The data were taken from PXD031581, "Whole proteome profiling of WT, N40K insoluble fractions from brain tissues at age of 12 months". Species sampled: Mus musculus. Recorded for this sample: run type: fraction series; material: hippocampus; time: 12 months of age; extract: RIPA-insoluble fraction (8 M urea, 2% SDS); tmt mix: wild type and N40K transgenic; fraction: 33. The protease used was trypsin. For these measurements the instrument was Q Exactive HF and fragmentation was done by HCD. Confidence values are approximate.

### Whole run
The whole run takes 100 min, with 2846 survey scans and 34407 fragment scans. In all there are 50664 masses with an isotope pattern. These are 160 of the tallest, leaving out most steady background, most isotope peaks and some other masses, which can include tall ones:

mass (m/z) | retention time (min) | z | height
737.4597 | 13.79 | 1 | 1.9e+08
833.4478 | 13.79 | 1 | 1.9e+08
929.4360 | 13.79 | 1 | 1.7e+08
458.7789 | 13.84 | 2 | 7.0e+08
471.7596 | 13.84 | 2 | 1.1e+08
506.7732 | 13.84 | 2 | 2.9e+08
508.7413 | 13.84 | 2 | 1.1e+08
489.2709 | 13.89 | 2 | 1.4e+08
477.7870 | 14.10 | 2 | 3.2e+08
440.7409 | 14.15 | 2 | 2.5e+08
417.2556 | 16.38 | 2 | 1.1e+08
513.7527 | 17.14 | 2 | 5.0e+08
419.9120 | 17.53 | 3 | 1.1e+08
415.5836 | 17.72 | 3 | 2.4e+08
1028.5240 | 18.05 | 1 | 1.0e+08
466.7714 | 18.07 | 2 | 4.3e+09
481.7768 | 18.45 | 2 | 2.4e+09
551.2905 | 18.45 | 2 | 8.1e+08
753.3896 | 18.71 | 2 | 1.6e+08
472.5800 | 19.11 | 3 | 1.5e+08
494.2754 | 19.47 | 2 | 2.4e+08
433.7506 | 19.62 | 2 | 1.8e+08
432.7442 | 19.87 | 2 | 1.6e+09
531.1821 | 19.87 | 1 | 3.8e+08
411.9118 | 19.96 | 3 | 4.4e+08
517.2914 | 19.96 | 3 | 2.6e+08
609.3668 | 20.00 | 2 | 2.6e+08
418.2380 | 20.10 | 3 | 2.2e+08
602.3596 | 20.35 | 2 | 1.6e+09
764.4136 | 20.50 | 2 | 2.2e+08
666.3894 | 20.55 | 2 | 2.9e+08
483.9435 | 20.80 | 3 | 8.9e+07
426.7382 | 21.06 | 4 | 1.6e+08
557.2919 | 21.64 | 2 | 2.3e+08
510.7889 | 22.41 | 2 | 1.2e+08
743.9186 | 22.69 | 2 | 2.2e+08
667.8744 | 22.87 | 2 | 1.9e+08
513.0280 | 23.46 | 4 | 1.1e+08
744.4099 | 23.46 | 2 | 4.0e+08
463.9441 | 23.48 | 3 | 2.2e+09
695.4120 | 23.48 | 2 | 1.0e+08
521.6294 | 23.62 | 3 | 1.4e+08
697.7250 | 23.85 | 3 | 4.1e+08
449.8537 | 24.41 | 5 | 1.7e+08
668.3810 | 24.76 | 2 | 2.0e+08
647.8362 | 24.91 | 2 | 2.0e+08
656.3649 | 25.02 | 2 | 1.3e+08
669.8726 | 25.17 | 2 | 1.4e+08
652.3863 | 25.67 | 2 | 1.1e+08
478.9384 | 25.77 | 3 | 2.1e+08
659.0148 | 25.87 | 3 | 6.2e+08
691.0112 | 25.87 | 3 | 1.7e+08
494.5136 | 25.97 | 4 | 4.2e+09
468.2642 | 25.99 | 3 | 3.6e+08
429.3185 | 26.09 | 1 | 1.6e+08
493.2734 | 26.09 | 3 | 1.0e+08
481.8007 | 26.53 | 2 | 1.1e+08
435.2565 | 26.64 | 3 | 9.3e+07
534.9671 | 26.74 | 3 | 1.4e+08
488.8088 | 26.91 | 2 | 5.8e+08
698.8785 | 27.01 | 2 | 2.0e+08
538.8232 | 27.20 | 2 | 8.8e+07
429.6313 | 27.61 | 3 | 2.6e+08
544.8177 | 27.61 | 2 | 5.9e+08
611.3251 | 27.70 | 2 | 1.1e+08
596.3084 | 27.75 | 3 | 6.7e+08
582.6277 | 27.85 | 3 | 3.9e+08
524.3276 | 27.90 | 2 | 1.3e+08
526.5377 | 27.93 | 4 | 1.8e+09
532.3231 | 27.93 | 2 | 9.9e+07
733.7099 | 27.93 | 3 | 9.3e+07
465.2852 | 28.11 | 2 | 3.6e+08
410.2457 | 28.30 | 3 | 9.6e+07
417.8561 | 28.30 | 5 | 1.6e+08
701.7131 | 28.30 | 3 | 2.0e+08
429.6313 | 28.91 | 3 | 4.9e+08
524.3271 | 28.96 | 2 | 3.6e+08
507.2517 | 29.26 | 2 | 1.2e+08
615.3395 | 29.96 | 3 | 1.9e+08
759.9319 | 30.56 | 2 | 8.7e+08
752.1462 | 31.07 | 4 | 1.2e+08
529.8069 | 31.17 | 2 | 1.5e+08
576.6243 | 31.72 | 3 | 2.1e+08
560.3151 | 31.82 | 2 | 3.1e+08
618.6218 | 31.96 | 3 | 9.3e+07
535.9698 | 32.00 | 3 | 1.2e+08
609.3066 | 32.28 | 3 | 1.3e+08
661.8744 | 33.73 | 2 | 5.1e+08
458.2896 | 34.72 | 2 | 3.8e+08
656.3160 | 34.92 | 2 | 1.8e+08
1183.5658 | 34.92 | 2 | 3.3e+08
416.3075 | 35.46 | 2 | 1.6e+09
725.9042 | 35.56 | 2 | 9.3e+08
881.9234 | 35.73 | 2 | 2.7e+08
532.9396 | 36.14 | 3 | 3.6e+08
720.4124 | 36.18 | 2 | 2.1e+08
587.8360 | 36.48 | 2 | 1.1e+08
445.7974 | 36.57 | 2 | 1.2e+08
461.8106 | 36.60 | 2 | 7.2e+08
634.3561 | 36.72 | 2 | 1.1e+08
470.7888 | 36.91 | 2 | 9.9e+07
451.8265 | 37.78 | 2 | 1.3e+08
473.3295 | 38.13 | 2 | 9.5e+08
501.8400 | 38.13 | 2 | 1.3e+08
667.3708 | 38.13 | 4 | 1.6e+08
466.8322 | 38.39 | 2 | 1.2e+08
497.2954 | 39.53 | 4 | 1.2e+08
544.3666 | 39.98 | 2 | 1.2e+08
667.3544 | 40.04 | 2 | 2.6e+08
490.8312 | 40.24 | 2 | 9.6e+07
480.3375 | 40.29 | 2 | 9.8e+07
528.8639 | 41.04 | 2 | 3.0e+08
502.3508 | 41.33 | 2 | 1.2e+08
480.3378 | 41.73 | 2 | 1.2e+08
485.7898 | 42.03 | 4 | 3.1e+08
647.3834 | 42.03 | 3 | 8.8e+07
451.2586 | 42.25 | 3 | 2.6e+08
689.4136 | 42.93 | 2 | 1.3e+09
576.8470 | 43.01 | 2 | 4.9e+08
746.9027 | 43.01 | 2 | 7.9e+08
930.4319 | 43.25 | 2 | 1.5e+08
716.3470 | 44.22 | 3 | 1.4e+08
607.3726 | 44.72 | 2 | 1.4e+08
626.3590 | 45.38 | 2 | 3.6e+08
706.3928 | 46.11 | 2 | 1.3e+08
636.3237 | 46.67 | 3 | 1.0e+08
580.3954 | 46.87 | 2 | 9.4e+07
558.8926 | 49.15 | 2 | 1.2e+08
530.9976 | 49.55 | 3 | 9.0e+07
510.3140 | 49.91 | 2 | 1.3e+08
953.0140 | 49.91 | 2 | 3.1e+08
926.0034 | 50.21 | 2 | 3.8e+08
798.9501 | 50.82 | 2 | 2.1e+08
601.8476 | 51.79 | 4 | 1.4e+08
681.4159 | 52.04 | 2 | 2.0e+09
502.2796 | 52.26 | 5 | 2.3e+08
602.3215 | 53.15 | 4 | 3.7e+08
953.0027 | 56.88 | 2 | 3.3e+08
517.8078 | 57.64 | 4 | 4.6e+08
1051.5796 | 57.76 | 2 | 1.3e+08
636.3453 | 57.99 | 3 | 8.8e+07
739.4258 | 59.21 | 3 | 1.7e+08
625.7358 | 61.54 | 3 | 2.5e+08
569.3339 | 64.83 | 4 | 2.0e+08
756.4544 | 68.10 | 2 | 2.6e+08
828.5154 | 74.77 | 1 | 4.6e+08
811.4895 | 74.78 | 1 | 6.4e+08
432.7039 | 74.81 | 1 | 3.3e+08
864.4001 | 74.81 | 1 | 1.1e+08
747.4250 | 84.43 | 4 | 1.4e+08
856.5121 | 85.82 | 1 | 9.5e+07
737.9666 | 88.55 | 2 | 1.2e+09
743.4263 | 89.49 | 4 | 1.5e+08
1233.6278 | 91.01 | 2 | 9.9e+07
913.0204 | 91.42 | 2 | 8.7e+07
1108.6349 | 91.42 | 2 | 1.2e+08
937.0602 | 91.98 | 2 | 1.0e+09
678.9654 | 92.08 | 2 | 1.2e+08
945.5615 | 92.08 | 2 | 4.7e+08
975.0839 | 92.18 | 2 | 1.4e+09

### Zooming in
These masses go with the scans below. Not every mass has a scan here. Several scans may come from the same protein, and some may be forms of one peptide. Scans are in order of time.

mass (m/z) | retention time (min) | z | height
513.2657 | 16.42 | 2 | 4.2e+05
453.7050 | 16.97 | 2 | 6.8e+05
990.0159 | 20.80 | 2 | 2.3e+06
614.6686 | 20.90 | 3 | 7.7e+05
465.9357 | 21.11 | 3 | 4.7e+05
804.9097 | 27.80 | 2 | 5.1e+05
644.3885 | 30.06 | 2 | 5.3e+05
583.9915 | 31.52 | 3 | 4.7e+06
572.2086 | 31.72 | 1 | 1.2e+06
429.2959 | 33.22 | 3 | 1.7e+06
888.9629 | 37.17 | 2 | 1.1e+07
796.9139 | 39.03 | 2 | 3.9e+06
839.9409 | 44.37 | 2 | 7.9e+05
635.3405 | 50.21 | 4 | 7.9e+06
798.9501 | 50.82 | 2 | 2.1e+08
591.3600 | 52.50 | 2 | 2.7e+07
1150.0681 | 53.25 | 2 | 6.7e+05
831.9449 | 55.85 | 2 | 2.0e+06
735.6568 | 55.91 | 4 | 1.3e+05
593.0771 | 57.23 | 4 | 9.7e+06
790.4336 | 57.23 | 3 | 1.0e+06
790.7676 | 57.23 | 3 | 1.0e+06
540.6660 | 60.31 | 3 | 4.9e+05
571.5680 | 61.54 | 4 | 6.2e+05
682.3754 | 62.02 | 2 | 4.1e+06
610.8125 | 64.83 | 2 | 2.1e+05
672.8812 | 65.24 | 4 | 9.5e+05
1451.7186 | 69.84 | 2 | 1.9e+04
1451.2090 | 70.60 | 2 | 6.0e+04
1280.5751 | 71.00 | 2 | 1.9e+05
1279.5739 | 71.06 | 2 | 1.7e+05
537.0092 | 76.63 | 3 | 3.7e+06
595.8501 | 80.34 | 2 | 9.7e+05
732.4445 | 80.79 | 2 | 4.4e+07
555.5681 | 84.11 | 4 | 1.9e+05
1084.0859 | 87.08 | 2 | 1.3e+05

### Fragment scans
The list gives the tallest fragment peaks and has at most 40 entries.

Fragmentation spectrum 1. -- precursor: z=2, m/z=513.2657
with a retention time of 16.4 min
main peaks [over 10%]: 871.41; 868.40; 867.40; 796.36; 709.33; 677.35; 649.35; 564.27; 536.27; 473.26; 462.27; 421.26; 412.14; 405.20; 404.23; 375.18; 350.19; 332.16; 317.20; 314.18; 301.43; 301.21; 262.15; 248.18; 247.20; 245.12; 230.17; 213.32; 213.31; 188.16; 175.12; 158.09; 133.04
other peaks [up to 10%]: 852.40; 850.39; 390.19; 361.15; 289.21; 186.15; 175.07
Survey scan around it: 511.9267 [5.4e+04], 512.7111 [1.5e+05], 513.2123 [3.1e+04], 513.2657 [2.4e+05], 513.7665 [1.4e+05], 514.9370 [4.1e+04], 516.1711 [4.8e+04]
Ion assignments: {"564.27": "b3", "230.17": "whole tag", "175.12": "y1", "158.09": "y1-17", "536.27": "a3", "245.12": "y2-17", "677.35": "b4", "404.23": "b2", "317.20": "b1", "649.35": "a4", "709.33": "y6", "262.15": "y2", "133.04": "imm(C(cam))", "332.16": "y3-17", "462.27": "y4", "289.21": "a1", "361.15": "internal SC(cam)L"}
First choice: (tmt)-SSC(cam)LSSR, 90% / (tmt)-SSC(cam)ISSR, 10%
These differ only by I and L, which have the same mass.
Source protein: Teneurin-4 (Tenm4, Q3UHK6) (or a close relative)

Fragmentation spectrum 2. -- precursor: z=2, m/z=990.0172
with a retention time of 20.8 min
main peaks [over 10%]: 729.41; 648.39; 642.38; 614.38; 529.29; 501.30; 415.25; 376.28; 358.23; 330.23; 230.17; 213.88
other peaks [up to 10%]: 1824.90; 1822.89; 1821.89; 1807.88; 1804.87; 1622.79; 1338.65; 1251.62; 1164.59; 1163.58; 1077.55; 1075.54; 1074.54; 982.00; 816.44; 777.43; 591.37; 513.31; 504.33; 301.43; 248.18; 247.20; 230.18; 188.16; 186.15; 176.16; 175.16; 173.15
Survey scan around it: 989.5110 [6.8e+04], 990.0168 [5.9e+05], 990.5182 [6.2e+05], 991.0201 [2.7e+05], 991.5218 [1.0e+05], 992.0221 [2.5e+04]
Ion assignments: {"230.17": "whole tag", "529.29": "b3", "358.23": "b1", "376.28": "y1", "648.39": "y4", "330.23": "a1", "614.38": "a4", "501.30": "a3", "415.25": "b2", "642.38": "b4", "729.41": "b5", "504.33": "y2", "591.37": "y3", "777.43": "y5", "816.44": "b6", "1164.59": "y9 M+1", "1163.58": "y9", "1074.54": "b9"}
First choice: (tmt)-QGNLSSSGNQEGSQK(tmt), 99%
Source protein: Filaggrin-2 (FLG2, Q5D862, Homo sapiens), a common contaminant

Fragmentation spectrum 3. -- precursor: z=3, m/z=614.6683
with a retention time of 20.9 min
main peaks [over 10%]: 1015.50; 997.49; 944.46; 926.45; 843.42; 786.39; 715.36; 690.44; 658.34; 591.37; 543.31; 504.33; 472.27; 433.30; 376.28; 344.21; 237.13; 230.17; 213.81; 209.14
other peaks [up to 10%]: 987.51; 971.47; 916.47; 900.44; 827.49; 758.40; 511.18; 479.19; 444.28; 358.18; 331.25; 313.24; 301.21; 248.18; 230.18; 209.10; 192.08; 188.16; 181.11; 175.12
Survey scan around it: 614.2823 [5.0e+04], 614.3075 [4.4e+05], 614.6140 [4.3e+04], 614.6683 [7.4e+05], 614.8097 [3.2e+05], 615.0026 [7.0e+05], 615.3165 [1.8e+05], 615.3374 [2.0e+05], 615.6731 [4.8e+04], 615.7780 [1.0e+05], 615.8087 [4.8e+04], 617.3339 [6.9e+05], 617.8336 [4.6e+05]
Ion assignments: {"591.37": "y4", "230.17": "whole tag", "690.44": "y5", "1015.50": "b9", "658.34": "b4", "433.30": "y2", "715.36": "b5", "944.46": "b8", "504.33": "y3", "209.14": "internal HV-28", "843.42": "b7", "786.39": "b6", "472.27": "b2", "926.45": "b8-18", "376.28": "y1", "344.21": "b1", "543.31": "b3", "997.49": "b9-18", "237.13": "internal HV", "916.47": "a8", "209.10": "internal AH", "181.11": "internal AH-28", "987.51": "a9", "758.40": "a6", "827.49": "y6", "444.28": "a2"}
First choice: (tmt)-NQADGAGTAHVSAGK(tmt), 99%
Source protein: Sickle tail protein (Skt, A2AQ25)

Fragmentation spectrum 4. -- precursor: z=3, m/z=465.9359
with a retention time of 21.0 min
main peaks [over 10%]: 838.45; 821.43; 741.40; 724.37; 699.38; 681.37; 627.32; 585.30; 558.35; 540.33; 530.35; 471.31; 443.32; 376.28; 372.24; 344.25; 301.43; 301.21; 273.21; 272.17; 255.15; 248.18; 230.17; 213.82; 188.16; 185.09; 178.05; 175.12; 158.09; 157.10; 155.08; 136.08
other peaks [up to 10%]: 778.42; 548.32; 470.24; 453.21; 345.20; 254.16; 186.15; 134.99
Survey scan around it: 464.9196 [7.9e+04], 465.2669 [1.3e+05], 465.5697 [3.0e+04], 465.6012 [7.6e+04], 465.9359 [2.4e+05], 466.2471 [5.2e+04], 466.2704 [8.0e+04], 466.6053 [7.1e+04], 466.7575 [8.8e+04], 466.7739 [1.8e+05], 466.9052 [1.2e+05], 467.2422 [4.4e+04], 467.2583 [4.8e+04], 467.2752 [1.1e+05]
Ion assignments: {"372.24": "b2", "230.17": "whole tag", "175.12": "y1", "471.31": "b3", "558.35": "b4", "724.37": "y6-17", "301.21": "b1", "272.17": "y2", "158.09": "y1-17", "741.40": "y6", "540.33": "b4-18", "443.32": "a3", "157.10": "internal SP-28", "255.15": "y2-17", "344.25": "a2", "821.43": "y7-17", "273.21": "a1", "627.32": "y5-17", "185.09": "internal SP", "838.45": "y7", "530.35": "a4", "470.24": "internal PSER", "254.16": "y2-18"}
First choice: (tmt)-AAVSPPSERPR, 99%
Source protein: Phosphatidylinositol 4,5-bisphosphate 5-phosphatase A (Inpp5j, P59644)

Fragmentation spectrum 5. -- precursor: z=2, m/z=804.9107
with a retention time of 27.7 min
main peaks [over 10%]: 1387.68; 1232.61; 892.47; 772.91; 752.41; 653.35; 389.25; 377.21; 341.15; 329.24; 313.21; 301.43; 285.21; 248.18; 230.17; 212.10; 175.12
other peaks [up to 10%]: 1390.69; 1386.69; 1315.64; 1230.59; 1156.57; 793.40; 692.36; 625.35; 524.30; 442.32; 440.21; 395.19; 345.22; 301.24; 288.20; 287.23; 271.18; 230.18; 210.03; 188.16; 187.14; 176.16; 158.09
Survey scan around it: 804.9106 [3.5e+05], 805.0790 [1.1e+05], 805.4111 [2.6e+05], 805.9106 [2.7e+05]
Ion assignments: {"230.17": "whole tag", "389.25": "y3", "175.12": "y1", "1232.61": "y11", "653.35": "b4-64", "341.15": "internal PNE", "772.91": "precursor-64^2+", "377.21": "b1", "752.41": "b5-64", "892.47": "y8", "440.21": "internal PNEV", "158.09": "y1-17", "1156.57": "b9-64", "793.40": "y7", "288.20": "y2", "692.36": "y6", "524.30": "b3-64", "271.18": "y2-17"}
First choice: (tmt)-M(ox)PNEVTSTDTIR, 99%
Source protein: Sickle tail protein (Skt, A2AQ25)

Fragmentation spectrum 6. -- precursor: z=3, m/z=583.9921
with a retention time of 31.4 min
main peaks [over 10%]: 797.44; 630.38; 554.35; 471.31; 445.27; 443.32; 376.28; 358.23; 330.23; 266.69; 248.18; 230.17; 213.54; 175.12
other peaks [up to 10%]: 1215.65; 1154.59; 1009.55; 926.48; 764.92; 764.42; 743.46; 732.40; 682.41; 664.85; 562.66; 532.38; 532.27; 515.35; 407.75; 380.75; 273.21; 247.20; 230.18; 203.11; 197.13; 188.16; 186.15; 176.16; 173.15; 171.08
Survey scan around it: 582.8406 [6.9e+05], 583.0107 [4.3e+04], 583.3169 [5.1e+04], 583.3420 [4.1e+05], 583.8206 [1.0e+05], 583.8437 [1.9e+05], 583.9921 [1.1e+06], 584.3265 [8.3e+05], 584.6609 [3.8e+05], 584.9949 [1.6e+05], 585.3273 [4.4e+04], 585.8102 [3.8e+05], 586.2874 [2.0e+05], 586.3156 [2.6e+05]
Ion assignments: {"230.17": "whole tag", "358.23": "b1", "376.28": "y1", "471.31": "b2", "330.23": "a1", "266.69": "y2^2+", "797.44": "b5-64", "445.27": "y5^2+", "630.38": "y3-17", "554.35": "b3-64", "443.32": "a2", "515.35": "y2-17", "926.48": "b6-64", "380.75": "y4^2+", "743.46": "y4-17", "532.38": "y2", "1154.59": "b8-64", "1215.65": "y8-64", "562.66": "precursor-64^3+", "682.41": "b4-64"}
First choice: (tmt)-QLM(ox)QDELDRK(tmt), 99%
Source protein: Unconventional myosin-Va (Myo5a, Q99104)

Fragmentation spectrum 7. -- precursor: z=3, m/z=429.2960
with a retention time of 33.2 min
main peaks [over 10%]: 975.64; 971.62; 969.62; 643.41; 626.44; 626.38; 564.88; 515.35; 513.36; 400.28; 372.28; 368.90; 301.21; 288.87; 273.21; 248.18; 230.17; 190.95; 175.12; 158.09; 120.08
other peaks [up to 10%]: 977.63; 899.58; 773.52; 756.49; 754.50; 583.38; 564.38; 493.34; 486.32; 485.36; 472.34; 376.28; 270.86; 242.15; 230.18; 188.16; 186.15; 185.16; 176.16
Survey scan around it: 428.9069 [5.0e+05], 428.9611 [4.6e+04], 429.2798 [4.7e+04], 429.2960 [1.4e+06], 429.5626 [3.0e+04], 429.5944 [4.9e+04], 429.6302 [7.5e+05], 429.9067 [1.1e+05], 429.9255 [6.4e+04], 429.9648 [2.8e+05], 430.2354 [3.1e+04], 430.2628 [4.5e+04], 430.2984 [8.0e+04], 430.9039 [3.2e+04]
Ion assignments: {"400.28": "b2", "230.17": "whole tag", "513.36": "b3", "175.12": "y1", "301.21": "b1", "372.28": "a2", "643.41": "y3-17", "273.21": "a1", "626.44": "b4", "158.09": "y1-17", "515.35": "y2-17", "756.49": "y4-17", "485.36": "a3", "486.32": "internal QK(tmt)", "493.34": "y6^2+", "242.15": "internal IQ", "773.52": "y4", "754.50": "b5"}
First choice: (tmt)-AVIIQK(tmt)R, 99%
Source protein: Unconventional myosin-Va (Myo5a, Q99104)

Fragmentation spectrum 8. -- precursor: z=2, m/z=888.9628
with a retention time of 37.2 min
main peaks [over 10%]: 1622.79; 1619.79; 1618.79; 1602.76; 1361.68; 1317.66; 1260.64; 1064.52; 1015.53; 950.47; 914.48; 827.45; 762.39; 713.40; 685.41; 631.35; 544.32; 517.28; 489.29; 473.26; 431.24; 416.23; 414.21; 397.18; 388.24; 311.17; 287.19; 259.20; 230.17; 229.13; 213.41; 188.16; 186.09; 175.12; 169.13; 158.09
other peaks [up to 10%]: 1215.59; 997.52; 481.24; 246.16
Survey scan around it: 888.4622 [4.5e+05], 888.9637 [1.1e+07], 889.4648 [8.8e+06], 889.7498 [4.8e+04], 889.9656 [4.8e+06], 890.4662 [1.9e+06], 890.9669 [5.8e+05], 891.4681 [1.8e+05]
Ion assignments: {"416.23": "b2", "230.17": "whole tag", "517.28": "b3", "388.24": "a2", "175.12": "y1", "1260.64": "y12", "489.29": "a3", "287.19": "b1", "713.40": "b5", "311.17": "internal PVN", "158.09": "y1-17", "827.45": "b6", "431.24": "y4", "229.13": "y2-17", "1064.52": "y10", "950.47": "y9", "1361.68": "y13", "631.35": "y6", "685.41": "a5", "186.09": "internal GQ", "259.20": "a1", "1015.53": "b8", "762.39": "y7", "914.48": "b7", "544.32": "y5", "414.21": "y4-17", "1215.59": "b10-18", "997.52": "b8-18", "246.16": "y2"}
First choice: (tmt)-GETPVNSTMSIGQAR, 99%
Source protein: Guanine nucleotide-binding protein G(I)/G(S)/G(O) subunit gamma-3 (Gng3, P63216)

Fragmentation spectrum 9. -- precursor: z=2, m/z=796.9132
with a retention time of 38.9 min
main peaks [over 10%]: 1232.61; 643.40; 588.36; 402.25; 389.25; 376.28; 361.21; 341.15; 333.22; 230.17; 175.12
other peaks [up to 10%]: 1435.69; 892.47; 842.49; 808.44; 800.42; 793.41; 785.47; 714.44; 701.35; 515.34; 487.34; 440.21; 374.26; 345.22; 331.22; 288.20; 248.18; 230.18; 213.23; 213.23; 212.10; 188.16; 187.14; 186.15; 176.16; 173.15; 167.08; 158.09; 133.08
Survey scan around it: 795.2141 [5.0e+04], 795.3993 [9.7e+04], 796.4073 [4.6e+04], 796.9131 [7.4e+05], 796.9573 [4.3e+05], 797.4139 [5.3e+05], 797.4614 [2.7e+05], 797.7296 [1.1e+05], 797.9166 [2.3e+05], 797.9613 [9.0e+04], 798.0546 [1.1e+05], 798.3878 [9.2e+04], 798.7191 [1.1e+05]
Relative to scan 5, this peptide measures about 16.00 Da lighter. The peaks in common include that scan's y1, y2, y3, y7, y8 and y11. Moved by the same mass: scan 5's b1 to 361.21.
Ion assignments: {"230.17": "whole tag", "333.22": "a1", "389.25": "y3", "361.21": "b1", "175.12": "y1", "1232.61": "y11", "341.15": "internal PNE", "701.35": "b4", "440.21": "internal PNEV", "800.42": "b5", "892.47": "y8", "158.09": "y1-17", "288.20": "y2", "793.41": "y7"}
First choice: (tmt)-MPNEVTSTDTIR, 99%
Source protein: Sickle tail protein (Skt, A2AQ25)

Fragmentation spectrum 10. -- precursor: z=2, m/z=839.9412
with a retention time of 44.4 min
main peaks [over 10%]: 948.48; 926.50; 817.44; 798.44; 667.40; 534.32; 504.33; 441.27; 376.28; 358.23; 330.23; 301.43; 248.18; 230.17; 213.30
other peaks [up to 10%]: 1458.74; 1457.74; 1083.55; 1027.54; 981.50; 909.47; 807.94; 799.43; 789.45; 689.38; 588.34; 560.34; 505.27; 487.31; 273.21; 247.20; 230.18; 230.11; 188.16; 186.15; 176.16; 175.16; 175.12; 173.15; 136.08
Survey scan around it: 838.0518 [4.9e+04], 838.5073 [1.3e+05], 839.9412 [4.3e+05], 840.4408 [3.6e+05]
Ion assignments: {"230.17": "whole tag", "358.23": "b1", "330.23": "a1", "376.28": "y1", "817.44": "b5-64", "441.27": "b2-64", "504.33": "y2", "667.40": "y3", "798.44": "y4", "948.48": "b6-64", "926.50": "y5", "807.94": "precursor-64^2+", "689.38": "b4-64", "588.34": "b3-64", "136.08": "imm(Y)", "1027.54": "y6", "505.27": "b2", "909.47": "y5-17", "487.31": "y2-17"}
First choice: (tmt)-QM(ox)FTQMYQK(tmt), 99%
Source protein: Annexin A7 (Anxa7, Q07076)

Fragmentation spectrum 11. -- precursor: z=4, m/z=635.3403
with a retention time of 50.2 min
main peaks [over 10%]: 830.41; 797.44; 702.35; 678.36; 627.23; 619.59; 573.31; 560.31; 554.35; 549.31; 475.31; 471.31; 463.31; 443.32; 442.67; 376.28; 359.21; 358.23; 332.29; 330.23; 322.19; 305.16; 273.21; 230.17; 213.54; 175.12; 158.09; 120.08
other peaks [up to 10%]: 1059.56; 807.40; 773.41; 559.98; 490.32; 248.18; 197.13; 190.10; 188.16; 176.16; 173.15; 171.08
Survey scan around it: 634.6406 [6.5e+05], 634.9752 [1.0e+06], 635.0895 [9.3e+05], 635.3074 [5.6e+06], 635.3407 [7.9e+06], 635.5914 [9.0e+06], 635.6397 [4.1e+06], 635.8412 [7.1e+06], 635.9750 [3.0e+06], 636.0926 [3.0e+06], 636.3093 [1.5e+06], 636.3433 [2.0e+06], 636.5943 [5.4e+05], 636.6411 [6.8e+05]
Ion assignments: {"230.17": "whole tag", "358.23": "b1", "175.12": "y1", "471.31": "b2", "330.23": "a1", "120.08": "imm(F)", "797.44": "b5-64", "554.35": "b3-64", "549.31": "y4", "158.09": "y1-17", "678.36": "y5", "443.32": "a2", "305.16": "y2-17", "322.19": "y2", "559.98": "y11^3+", "807.40": "y6"}
First choice: (tmt)-QLM(ox)QDELDRK(tmt)EEQVFR, 99%
Source protein: Unconventional myosin-Va (Myo5a, Q99104)

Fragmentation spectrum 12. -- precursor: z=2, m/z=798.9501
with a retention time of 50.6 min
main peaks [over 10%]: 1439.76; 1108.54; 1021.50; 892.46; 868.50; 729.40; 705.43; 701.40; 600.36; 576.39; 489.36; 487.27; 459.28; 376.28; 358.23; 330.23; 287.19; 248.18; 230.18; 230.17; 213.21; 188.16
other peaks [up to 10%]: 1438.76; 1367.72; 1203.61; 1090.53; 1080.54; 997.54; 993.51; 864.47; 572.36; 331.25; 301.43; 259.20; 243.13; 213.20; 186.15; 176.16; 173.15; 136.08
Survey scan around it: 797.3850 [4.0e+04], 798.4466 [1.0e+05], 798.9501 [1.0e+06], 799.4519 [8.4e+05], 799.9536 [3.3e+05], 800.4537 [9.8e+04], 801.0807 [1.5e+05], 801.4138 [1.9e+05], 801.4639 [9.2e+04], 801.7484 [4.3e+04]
Ion assignments: {"230.17": "whole tag", "487.27": "b3", "729.40": "b5", "376.28": "y1", "600.36": "b4", "576.39": "y3", "1021.50": "b7", "358.23": "b2", "459.28": "a3", "330.23": "a2", "287.19": "b1", "868.50": "y5", "892.46": "b6", "1108.54": "b8", "705.43": "y4", "701.40": "a5", "489.36": "y2", "136.08": "imm(Y)", "997.54": "y6", "572.36": "a4", "993.51": "a7", "864.47": "a6", "259.20": "a1", "1090.53": "b8-18", "1203.61": "b9-18", "243.13": "internal EL", "1080.54": "a8"}
First choice: (tmt)-GAELEYESLK(tmt), 99%
Source protein: Unconventional myosin-Va (Myo5a, Q99104)

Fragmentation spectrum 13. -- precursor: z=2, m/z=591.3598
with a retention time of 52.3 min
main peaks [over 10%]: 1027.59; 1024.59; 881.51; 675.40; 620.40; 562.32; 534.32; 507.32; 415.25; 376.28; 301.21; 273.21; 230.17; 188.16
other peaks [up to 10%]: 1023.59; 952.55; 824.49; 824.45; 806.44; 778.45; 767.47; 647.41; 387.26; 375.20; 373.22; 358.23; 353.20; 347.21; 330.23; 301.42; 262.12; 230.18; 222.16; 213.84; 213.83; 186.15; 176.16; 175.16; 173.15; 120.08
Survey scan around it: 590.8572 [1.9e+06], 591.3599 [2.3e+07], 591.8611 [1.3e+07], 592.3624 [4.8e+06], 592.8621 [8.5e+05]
Ion assignments: {"230.17": "whole tag", "562.32": "b4", "376.28": "y1", "534.32": "a4", "675.40": "b5", "507.32": "y2", "415.25": "b3", "301.21": "b1", "273.21": "a1", "620.40": "y3", "881.51": "y6", "806.44": "b6", "647.41": "a5", "120.08": "imm(F)", "358.23": "b2", "262.12": "internal GGF", "387.26": "a3", "778.45": "a6", "375.20": "internal GGFL", "824.49": "y5", "767.47": "y4", "330.23": "a2"}
First choice: (tmt)-AGGFLMK(tmt), 99%
Source protein: Phosphoglycerate kinase 1 (Pgk1, P09411)

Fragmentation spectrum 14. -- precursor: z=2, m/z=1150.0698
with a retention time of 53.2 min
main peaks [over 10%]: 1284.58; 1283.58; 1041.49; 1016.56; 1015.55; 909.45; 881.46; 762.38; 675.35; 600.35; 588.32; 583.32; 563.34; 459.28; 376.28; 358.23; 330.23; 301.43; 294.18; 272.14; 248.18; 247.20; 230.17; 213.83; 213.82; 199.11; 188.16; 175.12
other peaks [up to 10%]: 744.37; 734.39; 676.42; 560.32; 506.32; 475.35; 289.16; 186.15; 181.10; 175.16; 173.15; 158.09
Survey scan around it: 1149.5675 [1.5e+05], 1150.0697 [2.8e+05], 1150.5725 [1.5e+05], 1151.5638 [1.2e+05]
Ion assignments: {"230.17": "whole tag", "358.23": "b1", "1016.56": "y9 M+1", "330.23": "a1", "1015.55": "y9", "175.12": "y1", "588.32": "b3", "600.35": "y5", "909.45": "b6", "459.28": "b2", "675.35": "b4", "1284.58": "b10 M+1", "272.14": "y2-17", "762.38": "b5", "881.46": "a6", "583.32": "y5-17", "199.11": "internal TP", "1283.58": "b10", "560.32": "a3", "734.39": "a5", "289.16": "y2", "744.37": "b5-18", "181.10": "internal TP-18", "158.09": "y1-17"}
First choice: (tmt)-QTESSFMAGDINSTPTLNR selected as M+1, 99%
Source protein: Adhesion G protein-coupled receptor L1 (Adgrl1, Q80TR1)

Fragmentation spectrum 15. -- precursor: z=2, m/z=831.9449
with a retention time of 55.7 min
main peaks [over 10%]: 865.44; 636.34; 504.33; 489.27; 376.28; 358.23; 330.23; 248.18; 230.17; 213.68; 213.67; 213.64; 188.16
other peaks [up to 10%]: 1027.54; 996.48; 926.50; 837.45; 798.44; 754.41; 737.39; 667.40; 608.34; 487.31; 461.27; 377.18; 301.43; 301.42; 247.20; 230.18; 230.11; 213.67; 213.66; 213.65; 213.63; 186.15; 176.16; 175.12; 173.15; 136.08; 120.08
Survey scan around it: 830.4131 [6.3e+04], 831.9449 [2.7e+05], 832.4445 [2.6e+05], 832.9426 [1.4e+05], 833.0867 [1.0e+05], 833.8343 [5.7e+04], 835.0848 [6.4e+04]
Compared with scan 10, this peptide measures about 15.99 Da lighter. The peaks in common include that scan's b1, y1, y2, y3, y4, y5 and y6. Shifted by that mass: that scan's b2 to 489.27.
Ion assignments: {"230.17": "whole tag", "358.23": "b1", "376.28": "y1", "489.27": "b2", "330.23": "a1", "865.44": "b5", "504.33": "y2", "636.34": "b3", "667.40": "y3", "737.39": "b4", "136.08": "imm(Y)", "798.44": "y4", "608.34": "a3", "996.48": "b6", "837.45": "a5", "487.31": "y2-17", "926.50": "y5", "461.27": "a2", "230.11": "internal TQ", "120.08": "imm(F)", "1027.54": "y6", "377.18": "internal FTQ"}
First choice: (tmt)-QMFTQMYQK(tmt), 99%
Source protein: Annexin A7 (Anxa7, Q07076)

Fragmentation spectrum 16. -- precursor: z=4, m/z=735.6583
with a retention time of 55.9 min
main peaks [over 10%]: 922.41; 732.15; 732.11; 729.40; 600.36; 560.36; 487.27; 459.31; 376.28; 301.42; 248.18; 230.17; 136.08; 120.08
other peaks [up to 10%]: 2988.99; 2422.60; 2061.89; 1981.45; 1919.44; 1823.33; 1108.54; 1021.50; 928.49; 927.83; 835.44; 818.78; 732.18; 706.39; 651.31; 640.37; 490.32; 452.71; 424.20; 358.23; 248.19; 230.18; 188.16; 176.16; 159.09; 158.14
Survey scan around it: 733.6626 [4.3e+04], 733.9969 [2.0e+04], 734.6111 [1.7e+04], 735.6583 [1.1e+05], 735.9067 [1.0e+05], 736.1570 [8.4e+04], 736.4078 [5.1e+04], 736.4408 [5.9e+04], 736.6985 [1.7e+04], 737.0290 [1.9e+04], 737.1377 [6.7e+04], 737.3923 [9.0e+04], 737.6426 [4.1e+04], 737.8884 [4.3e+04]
Compared with scan 12, this peptide measures about 1342.72 Da heavier. Shared peaks include that scan's b2, b3, b4, b5, b7, b8 and y1.
Ion assignments: {"230.17": "whole tag", "376.28": "y1", "136.08": "imm(Y)", "487.27": "b3", "729.40": "b5", "600.36": "b4", "706.39": "y4", "1108.54": "b8", "358.23": "b2", "640.37": "y12^3+", "490.32": "y2", "835.44": "y5", "1021.50": "b7"}
First choice: (tmt)-GAELEYESLK(tmt)RQELESENK(tmt), 99%
Source protein: Unconventional myosin-Va (Myo5a, Q99104)

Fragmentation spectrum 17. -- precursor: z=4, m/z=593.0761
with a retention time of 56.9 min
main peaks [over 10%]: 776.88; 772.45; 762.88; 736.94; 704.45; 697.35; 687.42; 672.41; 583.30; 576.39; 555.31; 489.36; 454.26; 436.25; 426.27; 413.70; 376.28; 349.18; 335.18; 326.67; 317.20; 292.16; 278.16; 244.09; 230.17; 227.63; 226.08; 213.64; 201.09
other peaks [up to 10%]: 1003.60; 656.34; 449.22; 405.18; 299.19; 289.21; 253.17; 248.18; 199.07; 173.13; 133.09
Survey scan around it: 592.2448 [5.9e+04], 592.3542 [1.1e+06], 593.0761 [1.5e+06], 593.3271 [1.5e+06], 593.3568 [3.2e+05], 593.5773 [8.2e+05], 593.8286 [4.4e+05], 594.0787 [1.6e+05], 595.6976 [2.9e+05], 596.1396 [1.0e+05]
Ion assignments: {"454.26": "b2", "376.28": "y1", "230.17": "whole tag", "349.18": "b4^2+", "576.39": "y3", "317.20": "b1", "426.27": "a2", "292.16": "b3^2+", "489.36": "y2", "583.30": "b3", "413.70": "b5^2+", "227.63": "b2^2+", "776.88": "b12^2+", "226.08": "internal EN-18", "772.45": "y12^2+", "672.41": "y10^2+", "244.09": "internal EN", "201.09": "internal EA", "687.42": "y4-17", "704.45": "y4", "736.94": "y11^2+", "436.25": "b2-18", "555.31": "a3", "697.35": "b4", "1003.60": "y7", "405.18": "b5-17^2+", "289.21": "a1", "449.22": "b6^2+"}
First choice: (tmt)-SHENEAEALRGEIQSLK(tmt), 99%
Source protein: Unconventional myosin-Va (Myo5a, Q99104)

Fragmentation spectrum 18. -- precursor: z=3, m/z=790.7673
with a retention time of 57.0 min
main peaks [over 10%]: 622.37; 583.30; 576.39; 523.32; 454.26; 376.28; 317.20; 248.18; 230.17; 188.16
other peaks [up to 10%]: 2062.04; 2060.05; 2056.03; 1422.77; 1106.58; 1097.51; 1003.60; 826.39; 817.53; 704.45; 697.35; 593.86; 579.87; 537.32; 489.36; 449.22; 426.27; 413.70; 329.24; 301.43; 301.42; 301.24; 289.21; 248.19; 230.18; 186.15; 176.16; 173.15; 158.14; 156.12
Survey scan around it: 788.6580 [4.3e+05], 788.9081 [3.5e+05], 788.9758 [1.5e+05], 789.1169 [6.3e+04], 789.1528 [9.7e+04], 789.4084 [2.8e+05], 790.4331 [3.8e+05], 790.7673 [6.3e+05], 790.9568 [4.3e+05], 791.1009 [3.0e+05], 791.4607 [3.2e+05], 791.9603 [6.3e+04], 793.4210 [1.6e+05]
Ion assignments: {"230.17": "whole tag", "376.28": "y1", "317.20": "b1", "576.39": "y3", "583.30": "b3", "454.26": "b2", "289.21": "a1", "426.27": "a2", "704.45": "y4", "1097.51": "b8", "1003.60": "y7", "826.39": "b5", "489.36": "y2", "817.53": "y5", "413.70": "b5^2+", "449.22": "b6^2+", "697.35": "b4"}
First choice: (tmt)-SHENEAEALRGEIQSLK(tmt) selected as M+1, 90%
Source protein: Unconventional myosin-Va (Myo5a, Q99104)

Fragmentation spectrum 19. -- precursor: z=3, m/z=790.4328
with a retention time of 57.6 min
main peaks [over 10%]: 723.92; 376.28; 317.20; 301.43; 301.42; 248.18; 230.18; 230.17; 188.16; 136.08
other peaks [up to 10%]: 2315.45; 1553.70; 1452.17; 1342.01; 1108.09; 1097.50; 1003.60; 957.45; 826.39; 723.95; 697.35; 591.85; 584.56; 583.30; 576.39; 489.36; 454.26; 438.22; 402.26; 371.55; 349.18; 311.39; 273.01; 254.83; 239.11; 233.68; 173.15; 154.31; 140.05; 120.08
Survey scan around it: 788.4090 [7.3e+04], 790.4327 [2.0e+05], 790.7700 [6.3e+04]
Same neutral mass as scan 17, at another charge. The peaks in common include that scan's b2, b3, b4, b4^2+, y1, y2, y3 and y7.
Ion assignments: {"230.17": "whole tag", "376.28": "y1", "317.20": "b1", "583.30": "b3", "1003.60": "y7", "489.36": "y2", "454.26": "b2", "1097.50": "b8", "826.39": "b5", "576.39": "y3", "697.35": "b4", "349.18": "b4^2+"}
First choice: (tmt)-SHENEAEALRGEIQSLK(tmt), 99%
Source protein: Unconventional myosin-Va (Myo5a, Q99104)

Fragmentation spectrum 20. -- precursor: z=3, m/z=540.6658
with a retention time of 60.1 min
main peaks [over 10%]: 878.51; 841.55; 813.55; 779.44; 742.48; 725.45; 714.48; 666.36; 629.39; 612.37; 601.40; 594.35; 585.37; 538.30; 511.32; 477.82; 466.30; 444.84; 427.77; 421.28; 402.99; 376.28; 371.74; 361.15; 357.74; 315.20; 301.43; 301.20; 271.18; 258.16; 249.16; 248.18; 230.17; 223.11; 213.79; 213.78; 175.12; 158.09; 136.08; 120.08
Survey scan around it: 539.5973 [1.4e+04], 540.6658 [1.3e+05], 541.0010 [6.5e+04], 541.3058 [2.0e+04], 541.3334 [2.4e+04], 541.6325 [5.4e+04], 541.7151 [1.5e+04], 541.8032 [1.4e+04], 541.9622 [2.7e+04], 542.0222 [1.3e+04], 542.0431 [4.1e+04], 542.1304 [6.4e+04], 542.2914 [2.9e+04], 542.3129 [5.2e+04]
Ion assignments: {"175.12": "y1", "136.08": "imm(Y)", "230.17": "whole tag", "612.37": "b4-17", "779.44": "y6", "666.36": "y5", "714.48": "a5", "158.09": "y1-17", "421.28": "b6^2+", "742.48": "b5", "629.39": "b4", "511.32": "b3-17", "538.30": "y4", "878.51": "y7", "315.20": "b4^2+", "271.18": "y2-17", "371.74": "b5^2+", "725.45": "b5-17", "841.55": "b6", "813.55": "a6", "585.37": "b9^2+", "601.40": "a4", "477.82": "b7^2+"}
First choice: (tmt)-RAATIVIQSYLR, 99%
Source protein: Unconventional myosin-Va (Myo5a, Q99104)

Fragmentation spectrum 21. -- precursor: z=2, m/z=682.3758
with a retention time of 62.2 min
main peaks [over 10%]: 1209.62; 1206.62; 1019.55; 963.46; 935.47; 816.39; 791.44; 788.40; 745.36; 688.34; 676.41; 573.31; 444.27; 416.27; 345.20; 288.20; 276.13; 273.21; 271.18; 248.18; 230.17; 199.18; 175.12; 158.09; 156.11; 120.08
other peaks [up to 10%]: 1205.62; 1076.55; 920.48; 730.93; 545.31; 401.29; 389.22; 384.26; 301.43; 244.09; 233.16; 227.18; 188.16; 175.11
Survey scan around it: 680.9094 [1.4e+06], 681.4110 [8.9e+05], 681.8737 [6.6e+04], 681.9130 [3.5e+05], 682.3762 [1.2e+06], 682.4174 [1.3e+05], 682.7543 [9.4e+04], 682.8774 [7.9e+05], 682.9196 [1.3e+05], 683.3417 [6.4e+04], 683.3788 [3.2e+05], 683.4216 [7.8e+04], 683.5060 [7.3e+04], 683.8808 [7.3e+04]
Ion assignments: {"175.12": "y1", "676.41": "y6", "816.39": "b6", "120.08": "imm(F)", "345.20": "b1", "230.17": "whole tag", "745.36": "b5", "688.34": "b4", "963.46": "b7", "1019.55": "y9", "788.40": "a6", "158.09": "y1-17", "573.31": "b3", "271.18": "y2-17", "276.13": "internal GAF", "935.47": "a7", "444.27": "b2", "416.27": "a2", "199.18": "internal LL-28", "791.44": "y7", "288.20": "y2", "389.22": "internal GAFL", "384.26": "y3-17", "244.09": "internal DGA", "1076.55": "b8", "401.29": "y3", "227.18": "internal LL", "545.31": "a3", "920.48": "y8"}
First choice: (tmt)-DVEDGAFLLR, 99%
Source protein: Sickle tail protein (Skt, A2AQ25)

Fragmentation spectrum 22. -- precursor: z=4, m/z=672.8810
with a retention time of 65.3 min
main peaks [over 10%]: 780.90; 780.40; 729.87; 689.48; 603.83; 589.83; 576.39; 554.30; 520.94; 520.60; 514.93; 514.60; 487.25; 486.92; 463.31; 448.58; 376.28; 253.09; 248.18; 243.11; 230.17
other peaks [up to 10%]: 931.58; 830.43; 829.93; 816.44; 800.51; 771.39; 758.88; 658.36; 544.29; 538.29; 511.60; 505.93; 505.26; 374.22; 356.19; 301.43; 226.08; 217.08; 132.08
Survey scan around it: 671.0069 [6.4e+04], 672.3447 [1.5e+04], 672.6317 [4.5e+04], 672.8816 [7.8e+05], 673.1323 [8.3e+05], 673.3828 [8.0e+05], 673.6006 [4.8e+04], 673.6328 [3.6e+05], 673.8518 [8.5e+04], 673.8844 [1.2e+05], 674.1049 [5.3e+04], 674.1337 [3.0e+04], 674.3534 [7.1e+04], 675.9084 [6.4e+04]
Ion assignments: no ion series assigned
First choice: unknown

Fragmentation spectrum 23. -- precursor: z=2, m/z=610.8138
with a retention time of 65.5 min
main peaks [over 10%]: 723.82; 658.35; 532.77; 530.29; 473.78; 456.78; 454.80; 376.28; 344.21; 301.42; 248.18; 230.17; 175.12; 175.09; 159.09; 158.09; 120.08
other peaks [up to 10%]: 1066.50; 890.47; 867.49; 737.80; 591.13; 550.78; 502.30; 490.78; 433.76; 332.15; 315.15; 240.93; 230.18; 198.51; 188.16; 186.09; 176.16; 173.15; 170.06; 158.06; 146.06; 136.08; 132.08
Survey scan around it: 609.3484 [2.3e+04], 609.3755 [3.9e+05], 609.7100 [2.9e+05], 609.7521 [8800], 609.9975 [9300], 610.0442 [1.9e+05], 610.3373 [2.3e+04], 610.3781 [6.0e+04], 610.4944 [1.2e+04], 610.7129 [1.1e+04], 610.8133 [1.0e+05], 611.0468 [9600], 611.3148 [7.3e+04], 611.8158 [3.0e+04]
Ion assignments: no ion series assigned
First choice: no confident match

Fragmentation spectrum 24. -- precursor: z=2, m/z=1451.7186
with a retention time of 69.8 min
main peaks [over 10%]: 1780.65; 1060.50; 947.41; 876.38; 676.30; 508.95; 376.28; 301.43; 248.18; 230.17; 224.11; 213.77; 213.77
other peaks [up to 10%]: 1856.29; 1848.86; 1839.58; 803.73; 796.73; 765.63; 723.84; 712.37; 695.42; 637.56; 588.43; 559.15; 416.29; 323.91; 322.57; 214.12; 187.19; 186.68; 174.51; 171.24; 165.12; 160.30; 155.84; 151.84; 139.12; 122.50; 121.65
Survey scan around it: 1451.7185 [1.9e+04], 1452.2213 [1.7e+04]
Ion assignments: {"230.17": "whole tag", "676.30": "b4", "376.28": "y1", "876.38": "b6", "947.41": "b7", "1060.50": "b8", "588.43": "y3"}
First choice: (tmt)-TDDDAEAIC(cam)SM(ox)C(cam)NALTTAQIVK(tmt) selected as M+1, 85%
Source protein: Unconventional myosin-Va (Myo5a, Q99104)

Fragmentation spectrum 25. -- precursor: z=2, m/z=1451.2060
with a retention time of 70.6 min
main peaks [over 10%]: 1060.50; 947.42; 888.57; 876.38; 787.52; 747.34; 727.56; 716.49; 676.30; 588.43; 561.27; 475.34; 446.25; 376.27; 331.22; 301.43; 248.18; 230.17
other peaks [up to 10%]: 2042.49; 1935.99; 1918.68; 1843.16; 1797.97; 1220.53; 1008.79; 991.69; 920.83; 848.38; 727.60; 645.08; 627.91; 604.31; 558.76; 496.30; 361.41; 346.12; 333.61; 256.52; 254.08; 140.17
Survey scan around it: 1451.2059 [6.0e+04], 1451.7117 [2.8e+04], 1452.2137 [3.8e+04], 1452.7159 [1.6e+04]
Ion assignments: {"230.17": "whole tag", "676.30": "b4", "947.42": "b7", "376.27": "y1", "876.38": "b6", "475.34": "y2", "1060.50": "b8", "561.27": "b3", "446.25": "b2", "787.52": "y5", "716.49": "y4", "747.34": "b5", "331.22": "b1", "588.43": "y3", "888.57": "y6", "848.38": "a6", "346.12": "internal C(cam)NA", "1220.53": "b9"}
First choice: (tmt)-TDDDAEAIC(cam)SM(ox)C(cam)NALTTAQIVK(tmt), 99%
Source protein: Unconventional myosin-Va (Myo5a, Q99104)

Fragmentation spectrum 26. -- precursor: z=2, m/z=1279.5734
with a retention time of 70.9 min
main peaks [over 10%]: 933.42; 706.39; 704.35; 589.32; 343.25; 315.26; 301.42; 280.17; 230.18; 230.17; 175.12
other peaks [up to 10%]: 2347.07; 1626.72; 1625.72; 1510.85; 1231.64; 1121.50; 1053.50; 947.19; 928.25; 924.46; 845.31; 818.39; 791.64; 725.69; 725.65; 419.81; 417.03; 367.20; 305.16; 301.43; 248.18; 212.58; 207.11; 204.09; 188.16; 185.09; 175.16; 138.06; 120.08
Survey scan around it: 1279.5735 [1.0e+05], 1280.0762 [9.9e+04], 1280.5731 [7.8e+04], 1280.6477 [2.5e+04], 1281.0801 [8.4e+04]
Ion assignments: {"230.17": "whole tag", "315.26": "a1", "589.32": "b3", "175.12": "y1", "343.25": "b1", "704.35": "b4", "706.39": "y6", "933.42": "b6", "1626.72": "y14 M+1", "185.09": "internal PS", "924.46": "y8", "818.39": "b5", "1625.72": "y14", "1053.50": "y9", "120.08": "imm(F)", "305.16": "y2-17"}
First choice: (tmt)-LMDDNDSENNQESMPSLSFR, 90%
Source protein: A-type voltage-gated potassium channel KCND3 (Kcnd3, Q9Z0V1)

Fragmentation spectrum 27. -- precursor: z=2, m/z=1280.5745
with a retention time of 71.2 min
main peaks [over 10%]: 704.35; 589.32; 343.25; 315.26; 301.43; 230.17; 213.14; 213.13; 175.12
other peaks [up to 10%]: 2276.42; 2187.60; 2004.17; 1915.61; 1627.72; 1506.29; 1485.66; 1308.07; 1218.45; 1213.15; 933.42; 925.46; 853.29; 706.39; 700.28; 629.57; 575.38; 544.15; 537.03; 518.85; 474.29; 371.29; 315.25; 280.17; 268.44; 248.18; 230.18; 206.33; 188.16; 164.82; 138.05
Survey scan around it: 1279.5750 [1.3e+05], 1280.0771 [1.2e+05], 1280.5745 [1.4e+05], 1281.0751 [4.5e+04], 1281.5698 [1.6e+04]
Ion assignments: {"230.17": "whole tag", "343.25": "b1", "315.26": "a1", "175.12": "y1", "704.35": "b4", "589.32": "b3", "933.42": "b6", "706.39": "y6", "474.29": "b2"}
First choice: (tmt)-LMDDNDSENNQESMPSLSFR selected as M+2, 85%
Source protein: A-type voltage-gated potassium channel KCND3 (Kcnd3, Q9Z0V1)

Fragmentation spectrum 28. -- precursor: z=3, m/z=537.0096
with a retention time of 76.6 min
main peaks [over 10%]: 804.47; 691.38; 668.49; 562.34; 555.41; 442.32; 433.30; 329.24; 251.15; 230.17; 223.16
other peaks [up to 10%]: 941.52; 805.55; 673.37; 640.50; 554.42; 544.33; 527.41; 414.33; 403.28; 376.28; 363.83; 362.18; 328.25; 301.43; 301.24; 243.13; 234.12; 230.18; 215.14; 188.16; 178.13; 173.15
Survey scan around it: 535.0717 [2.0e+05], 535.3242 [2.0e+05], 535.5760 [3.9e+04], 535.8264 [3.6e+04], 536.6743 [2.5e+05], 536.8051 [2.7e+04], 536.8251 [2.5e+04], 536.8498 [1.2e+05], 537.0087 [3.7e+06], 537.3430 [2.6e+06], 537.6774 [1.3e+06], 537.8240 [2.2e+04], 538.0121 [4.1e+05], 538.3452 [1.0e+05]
Ion assignments: {"555.41": "b3", "668.49": "b4", "442.32": "b2", "230.17": "whole tag", "691.38": "y4", "329.24": "b1", "433.30": "y2", "562.34": "y3", "804.47": "y5", "223.16": "internal LH-28", "251.15": "internal LH", "301.24": "a1", "527.41": "a3", "673.37": "y4-18", "376.28": "y1", "640.50": "a4", "215.14": "internal LE-28", "403.28": "b5^2+", "544.33": "y3-18", "414.33": "a2", "243.13": "internal LE", "941.52": "y6", "805.55": "b5"}
First choice: (tmt)-VLLLHLEEGK(tmt), 99%
Source protein: Unconventional myosin-Va (Myo5a, Q99104)

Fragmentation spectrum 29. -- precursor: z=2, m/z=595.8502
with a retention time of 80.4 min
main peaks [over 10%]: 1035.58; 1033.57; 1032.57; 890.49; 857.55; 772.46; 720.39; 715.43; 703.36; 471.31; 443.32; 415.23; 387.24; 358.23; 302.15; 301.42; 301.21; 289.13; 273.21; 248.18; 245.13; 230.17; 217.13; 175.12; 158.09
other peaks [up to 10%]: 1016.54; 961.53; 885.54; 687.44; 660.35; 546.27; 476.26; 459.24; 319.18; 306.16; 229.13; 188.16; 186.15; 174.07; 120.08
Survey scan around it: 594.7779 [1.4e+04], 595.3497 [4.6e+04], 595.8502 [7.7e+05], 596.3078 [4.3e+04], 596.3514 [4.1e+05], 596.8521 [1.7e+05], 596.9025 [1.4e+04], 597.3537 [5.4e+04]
Ion assignments: {"471.31": "b3", "175.12": "y1", "230.17": "whole tag", "772.46": "b6", "358.23": "b2", "443.32": "a3", "302.15": "internal PFG", "720.39": "y6", "415.23": "internal GLPF", "289.13": "y2-17", "158.09": "y1-17", "301.21": "b1", "703.36": "y6-17", "217.13": "internal PF-28", "273.21": "a1", "890.49": "y8", "715.43": "b5", "857.55": "a7", "245.13": "internal PF", "687.44": "a5", "120.08": "imm(F)", "306.16": "y2", "476.26": "y4", "885.54": "b7", "459.24": "y4-17", "546.27": "internal PFGLM"}
First choice: (tmt)-AGLPFGLMR, 99%
Source protein: Adhesion G protein-coupled receptor L1 (Adgrl1, Q80TR1)

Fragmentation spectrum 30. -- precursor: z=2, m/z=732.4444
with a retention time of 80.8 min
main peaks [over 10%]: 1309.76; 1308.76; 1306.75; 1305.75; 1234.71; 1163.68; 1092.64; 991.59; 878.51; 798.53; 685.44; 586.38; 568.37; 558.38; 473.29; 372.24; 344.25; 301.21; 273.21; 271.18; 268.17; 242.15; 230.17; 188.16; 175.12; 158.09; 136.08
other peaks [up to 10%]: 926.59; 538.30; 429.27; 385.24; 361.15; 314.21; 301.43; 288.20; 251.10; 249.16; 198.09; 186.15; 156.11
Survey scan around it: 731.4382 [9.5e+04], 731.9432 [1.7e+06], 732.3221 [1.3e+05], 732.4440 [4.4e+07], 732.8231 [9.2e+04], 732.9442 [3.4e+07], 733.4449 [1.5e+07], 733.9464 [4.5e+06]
Against scan 20, this peptide measures about 156.10 Da lighter. Shared peaks include that scan's y1, y4 and y7. Shifted by that mass: scan 20's b4 to 473.29 (b3 here), b5 to 586.38 (b4 here), b6 to 685.44 (b5 here).
Ion assignments: {"685.44": "b5", "230.17": "whole tag", "586.38": "b4", "175.12": "y1", "473.29": "b3", "301.21": "b1", "136.08": "imm(Y)", "273.21": "a1", "372.24": "b2", "798.53": "b6", "1163.68": "y10", "271.18": "y2-17", "158.09": "y1-17", "242.15": "internal IQ", "878.51": "y7", "568.37": "b4-18", "344.25": "a2", "1092.64": "y9", "558.38": "a4", "991.59": "y8", "538.30": "y4", "926.59": "b7", "288.20": "y2", "314.21": "internal TIV", "385.24": "internal ATIV", "251.10": "internal SY"}
First choice: (tmt)-AATIVIQSYLR, 99%
Source protein: Unconventional myosin-Va (Myo5a, Q99104)

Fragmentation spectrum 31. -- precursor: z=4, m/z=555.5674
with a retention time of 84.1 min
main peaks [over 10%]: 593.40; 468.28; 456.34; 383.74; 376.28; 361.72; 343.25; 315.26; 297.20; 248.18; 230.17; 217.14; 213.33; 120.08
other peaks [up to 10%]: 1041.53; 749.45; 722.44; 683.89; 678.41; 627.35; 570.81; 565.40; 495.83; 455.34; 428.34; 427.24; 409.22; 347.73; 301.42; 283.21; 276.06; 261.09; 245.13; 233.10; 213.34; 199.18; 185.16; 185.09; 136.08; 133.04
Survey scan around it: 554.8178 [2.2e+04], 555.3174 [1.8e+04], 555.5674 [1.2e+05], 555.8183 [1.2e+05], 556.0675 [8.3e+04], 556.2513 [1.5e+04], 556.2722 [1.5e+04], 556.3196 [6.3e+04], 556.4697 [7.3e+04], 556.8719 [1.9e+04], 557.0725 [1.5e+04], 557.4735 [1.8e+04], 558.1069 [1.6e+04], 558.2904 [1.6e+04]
Ion assignments: {"456.34": "b2", "343.25": "b1", "230.17": "whole tag", "297.20": "b3^2+", "361.72": "b4^2+", "593.40": "b3", "376.28": "y1", "217.14": "internal MI-28", "383.74": "y4^2+", "315.26": "a1", "627.35": "y8^2+", "428.34": "a2", "722.44": "b4", "570.81": "y7^2+", "276.06": "internal C(cam)D", "565.40": "a3", "233.10": "internal EM-28", "427.24": "b5^2+", "136.08": "imm(Y)", "245.13": "internal MI", "1041.53": "y6", "749.45": "y4-17", "678.41": "y3-17", "133.04": "imm(C(cam))", "261.09": "internal EM", "683.89": "y9^2+"}
First choice: (tmt)-LLHEMILVC(cam)DAYRK(tmt), 99%
Source protein: Coatomer subunit beta (Copb1, Q9JIF7)

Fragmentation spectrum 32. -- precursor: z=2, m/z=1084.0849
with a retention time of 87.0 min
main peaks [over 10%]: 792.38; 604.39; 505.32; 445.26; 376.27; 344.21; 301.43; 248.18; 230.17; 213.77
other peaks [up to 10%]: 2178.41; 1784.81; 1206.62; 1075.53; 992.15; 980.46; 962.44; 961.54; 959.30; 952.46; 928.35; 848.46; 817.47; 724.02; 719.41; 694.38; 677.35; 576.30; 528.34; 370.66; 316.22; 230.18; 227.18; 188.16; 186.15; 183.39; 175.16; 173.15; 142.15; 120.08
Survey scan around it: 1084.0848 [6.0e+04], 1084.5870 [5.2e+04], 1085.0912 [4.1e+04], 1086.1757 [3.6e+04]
Ion assignments: {"230.17": "whole tag", "376.27": "y1", "792.38": "b5", "604.39": "y3", "445.26": "b2", "505.32": "y2", "344.21": "b1", "1206.62": "b9", "961.54": "y6", "848.46": "y5", "719.41": "y4", "316.22": "a1", "962.44": "b7-18", "677.35": "b4", "980.46": "b7", "576.30": "b3", "1075.53": "b8-18", "952.46": "a7"}
First choice: (tmt)-NTMTDSTILLEDVQ(deam)K(tmt), 99%
Source protein: Unconventional myosin-Va (Myo5a, Q99104)

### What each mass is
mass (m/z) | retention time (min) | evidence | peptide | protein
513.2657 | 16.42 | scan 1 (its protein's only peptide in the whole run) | (tmt)-SSC(cam)LSSR | Tenm4 (or a close relative) (rests on one peptide)
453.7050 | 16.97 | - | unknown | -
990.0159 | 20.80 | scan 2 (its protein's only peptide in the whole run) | (tmt)-QGNLSSSGNQEGSQK(tmt) | FLG2 of Homo sapiens, a contaminant (rests on one peptide)
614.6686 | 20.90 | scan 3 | (tmt)-NQADGAGTAHVSAGK(tmt) | Skt
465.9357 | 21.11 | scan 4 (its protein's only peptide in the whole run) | (tmt)-AAVSPPSERPR | Inpp5j (rests on one peptide)
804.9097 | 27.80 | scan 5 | (tmt)-M(ox)PNEVTSTDTIR | Skt
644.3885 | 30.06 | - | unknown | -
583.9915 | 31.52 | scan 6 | (tmt)-QLM(ox)QDELDRK(tmt) | Myo5a
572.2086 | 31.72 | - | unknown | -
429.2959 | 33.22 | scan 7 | (tmt)-AVIIQK(tmt)R | Myo5a
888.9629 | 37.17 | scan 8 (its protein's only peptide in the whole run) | (tmt)-GETPVNSTMSIGQAR | Gng3 (rests on one peptide)
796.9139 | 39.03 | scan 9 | (tmt)-MPNEVTSTDTIR | Skt
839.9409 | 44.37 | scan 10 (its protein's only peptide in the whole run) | (tmt)-QM(ox)FTQMYQK(tmt) | Anxa7 (rests on one peptide)
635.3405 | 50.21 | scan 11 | (tmt)-QLM(ox)QDELDRK(tmt)EEQVFR | Myo5a
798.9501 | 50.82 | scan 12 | (tmt)-GAELEYESLK(tmt) | Myo5a
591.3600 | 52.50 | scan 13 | (tmt)-AGGFLMK(tmt) | Pgk1
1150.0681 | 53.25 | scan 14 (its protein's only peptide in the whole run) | (tmt)-QTESSFMAGDINSTPTLNR selected as M+1 | Adgrl1 (rests on one peptide)
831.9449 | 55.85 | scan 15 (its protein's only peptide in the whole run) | (tmt)-QMFTQMYQK(tmt) | Anxa7 (rests on one peptide)
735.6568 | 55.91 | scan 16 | (tmt)-GAELEYESLK(tmt)RQELESENK(tmt) | Myo5a
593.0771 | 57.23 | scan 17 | (tmt)-SHENEAEALRGEIQSLK(tmt) | Myo5a
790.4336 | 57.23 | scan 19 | (tmt)-SHENEAEALRGEIQSLK(tmt) | Myo5a
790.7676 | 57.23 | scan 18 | (tmt)-SHENEAEALRGEIQSLK(tmt) selected as M+1 | Myo5a
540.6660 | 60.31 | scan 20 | (tmt)-RAATIVIQSYLR | Myo5a
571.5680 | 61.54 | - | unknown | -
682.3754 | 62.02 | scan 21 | (tmt)-DVEDGAFLLR | Skt
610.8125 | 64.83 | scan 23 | unknown | -
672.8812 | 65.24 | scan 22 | unknown | -
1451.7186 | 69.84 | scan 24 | (tmt)-TDDDAEAIC(cam)SM(ox)C(cam)NALTTAQIVK(tmt) selected as M+1 | Myo5a
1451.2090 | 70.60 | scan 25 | (tmt)-TDDDAEAIC(cam)SM(ox)C(cam)NALTTAQIVK(tmt) | Myo5a
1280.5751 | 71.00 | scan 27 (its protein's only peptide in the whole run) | (tmt)-LMDDNDSENNQESMPSLSFR selected as M+2 | Kcnd3 (rests on one peptide)
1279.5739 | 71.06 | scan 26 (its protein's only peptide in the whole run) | (tmt)-LMDDNDSENNQESMPSLSFR | Kcnd3 (rests on one peptide)
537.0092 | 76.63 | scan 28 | (tmt)-VLLLHLEEGK(tmt) | Myo5a
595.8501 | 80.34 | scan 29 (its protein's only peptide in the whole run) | (tmt)-AGLPFGLMR | Adgrl1 (rests on one peptide)
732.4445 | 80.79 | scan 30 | (tmt)-AATIVIQSYLR | Myo5a
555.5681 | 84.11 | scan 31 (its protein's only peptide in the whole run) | (tmt)-LLHEMILVC(cam)DAYRK(tmt) | Copb1 (rests on one peptide)
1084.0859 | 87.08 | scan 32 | (tmt)-NTMTDSTILLEDVQ(deam)K(tmt) | Myo5a

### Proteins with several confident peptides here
- Scans 3, 5, 9 and 21: 3 peptides of Sickle tail protein (Skt, A2AQ25). These scans cover residues 200-211, 606-620 and 750-759 of its 1946 residues.
- Scans 6, 7, 11, 12, 16, 17, 18, 19, 20, 24, 25, 28, 30 and 32: 11 peptides of Unconventional myosin-Va (Myo5a, Q99104). These scans cover residues 37-46, 838-849, 866-872, 1170-1185, 1198-1216, 1287-1301, 1332-1348 and 1758-1779 of its 1853 residues.
- Scans 14 and 29: 2 peptides of Adhesion G protein-coupled receptor L1 (Adgrl1, Q80TR1). These scans cover residues 28-36 and 1154-1172 of its 1466 residues.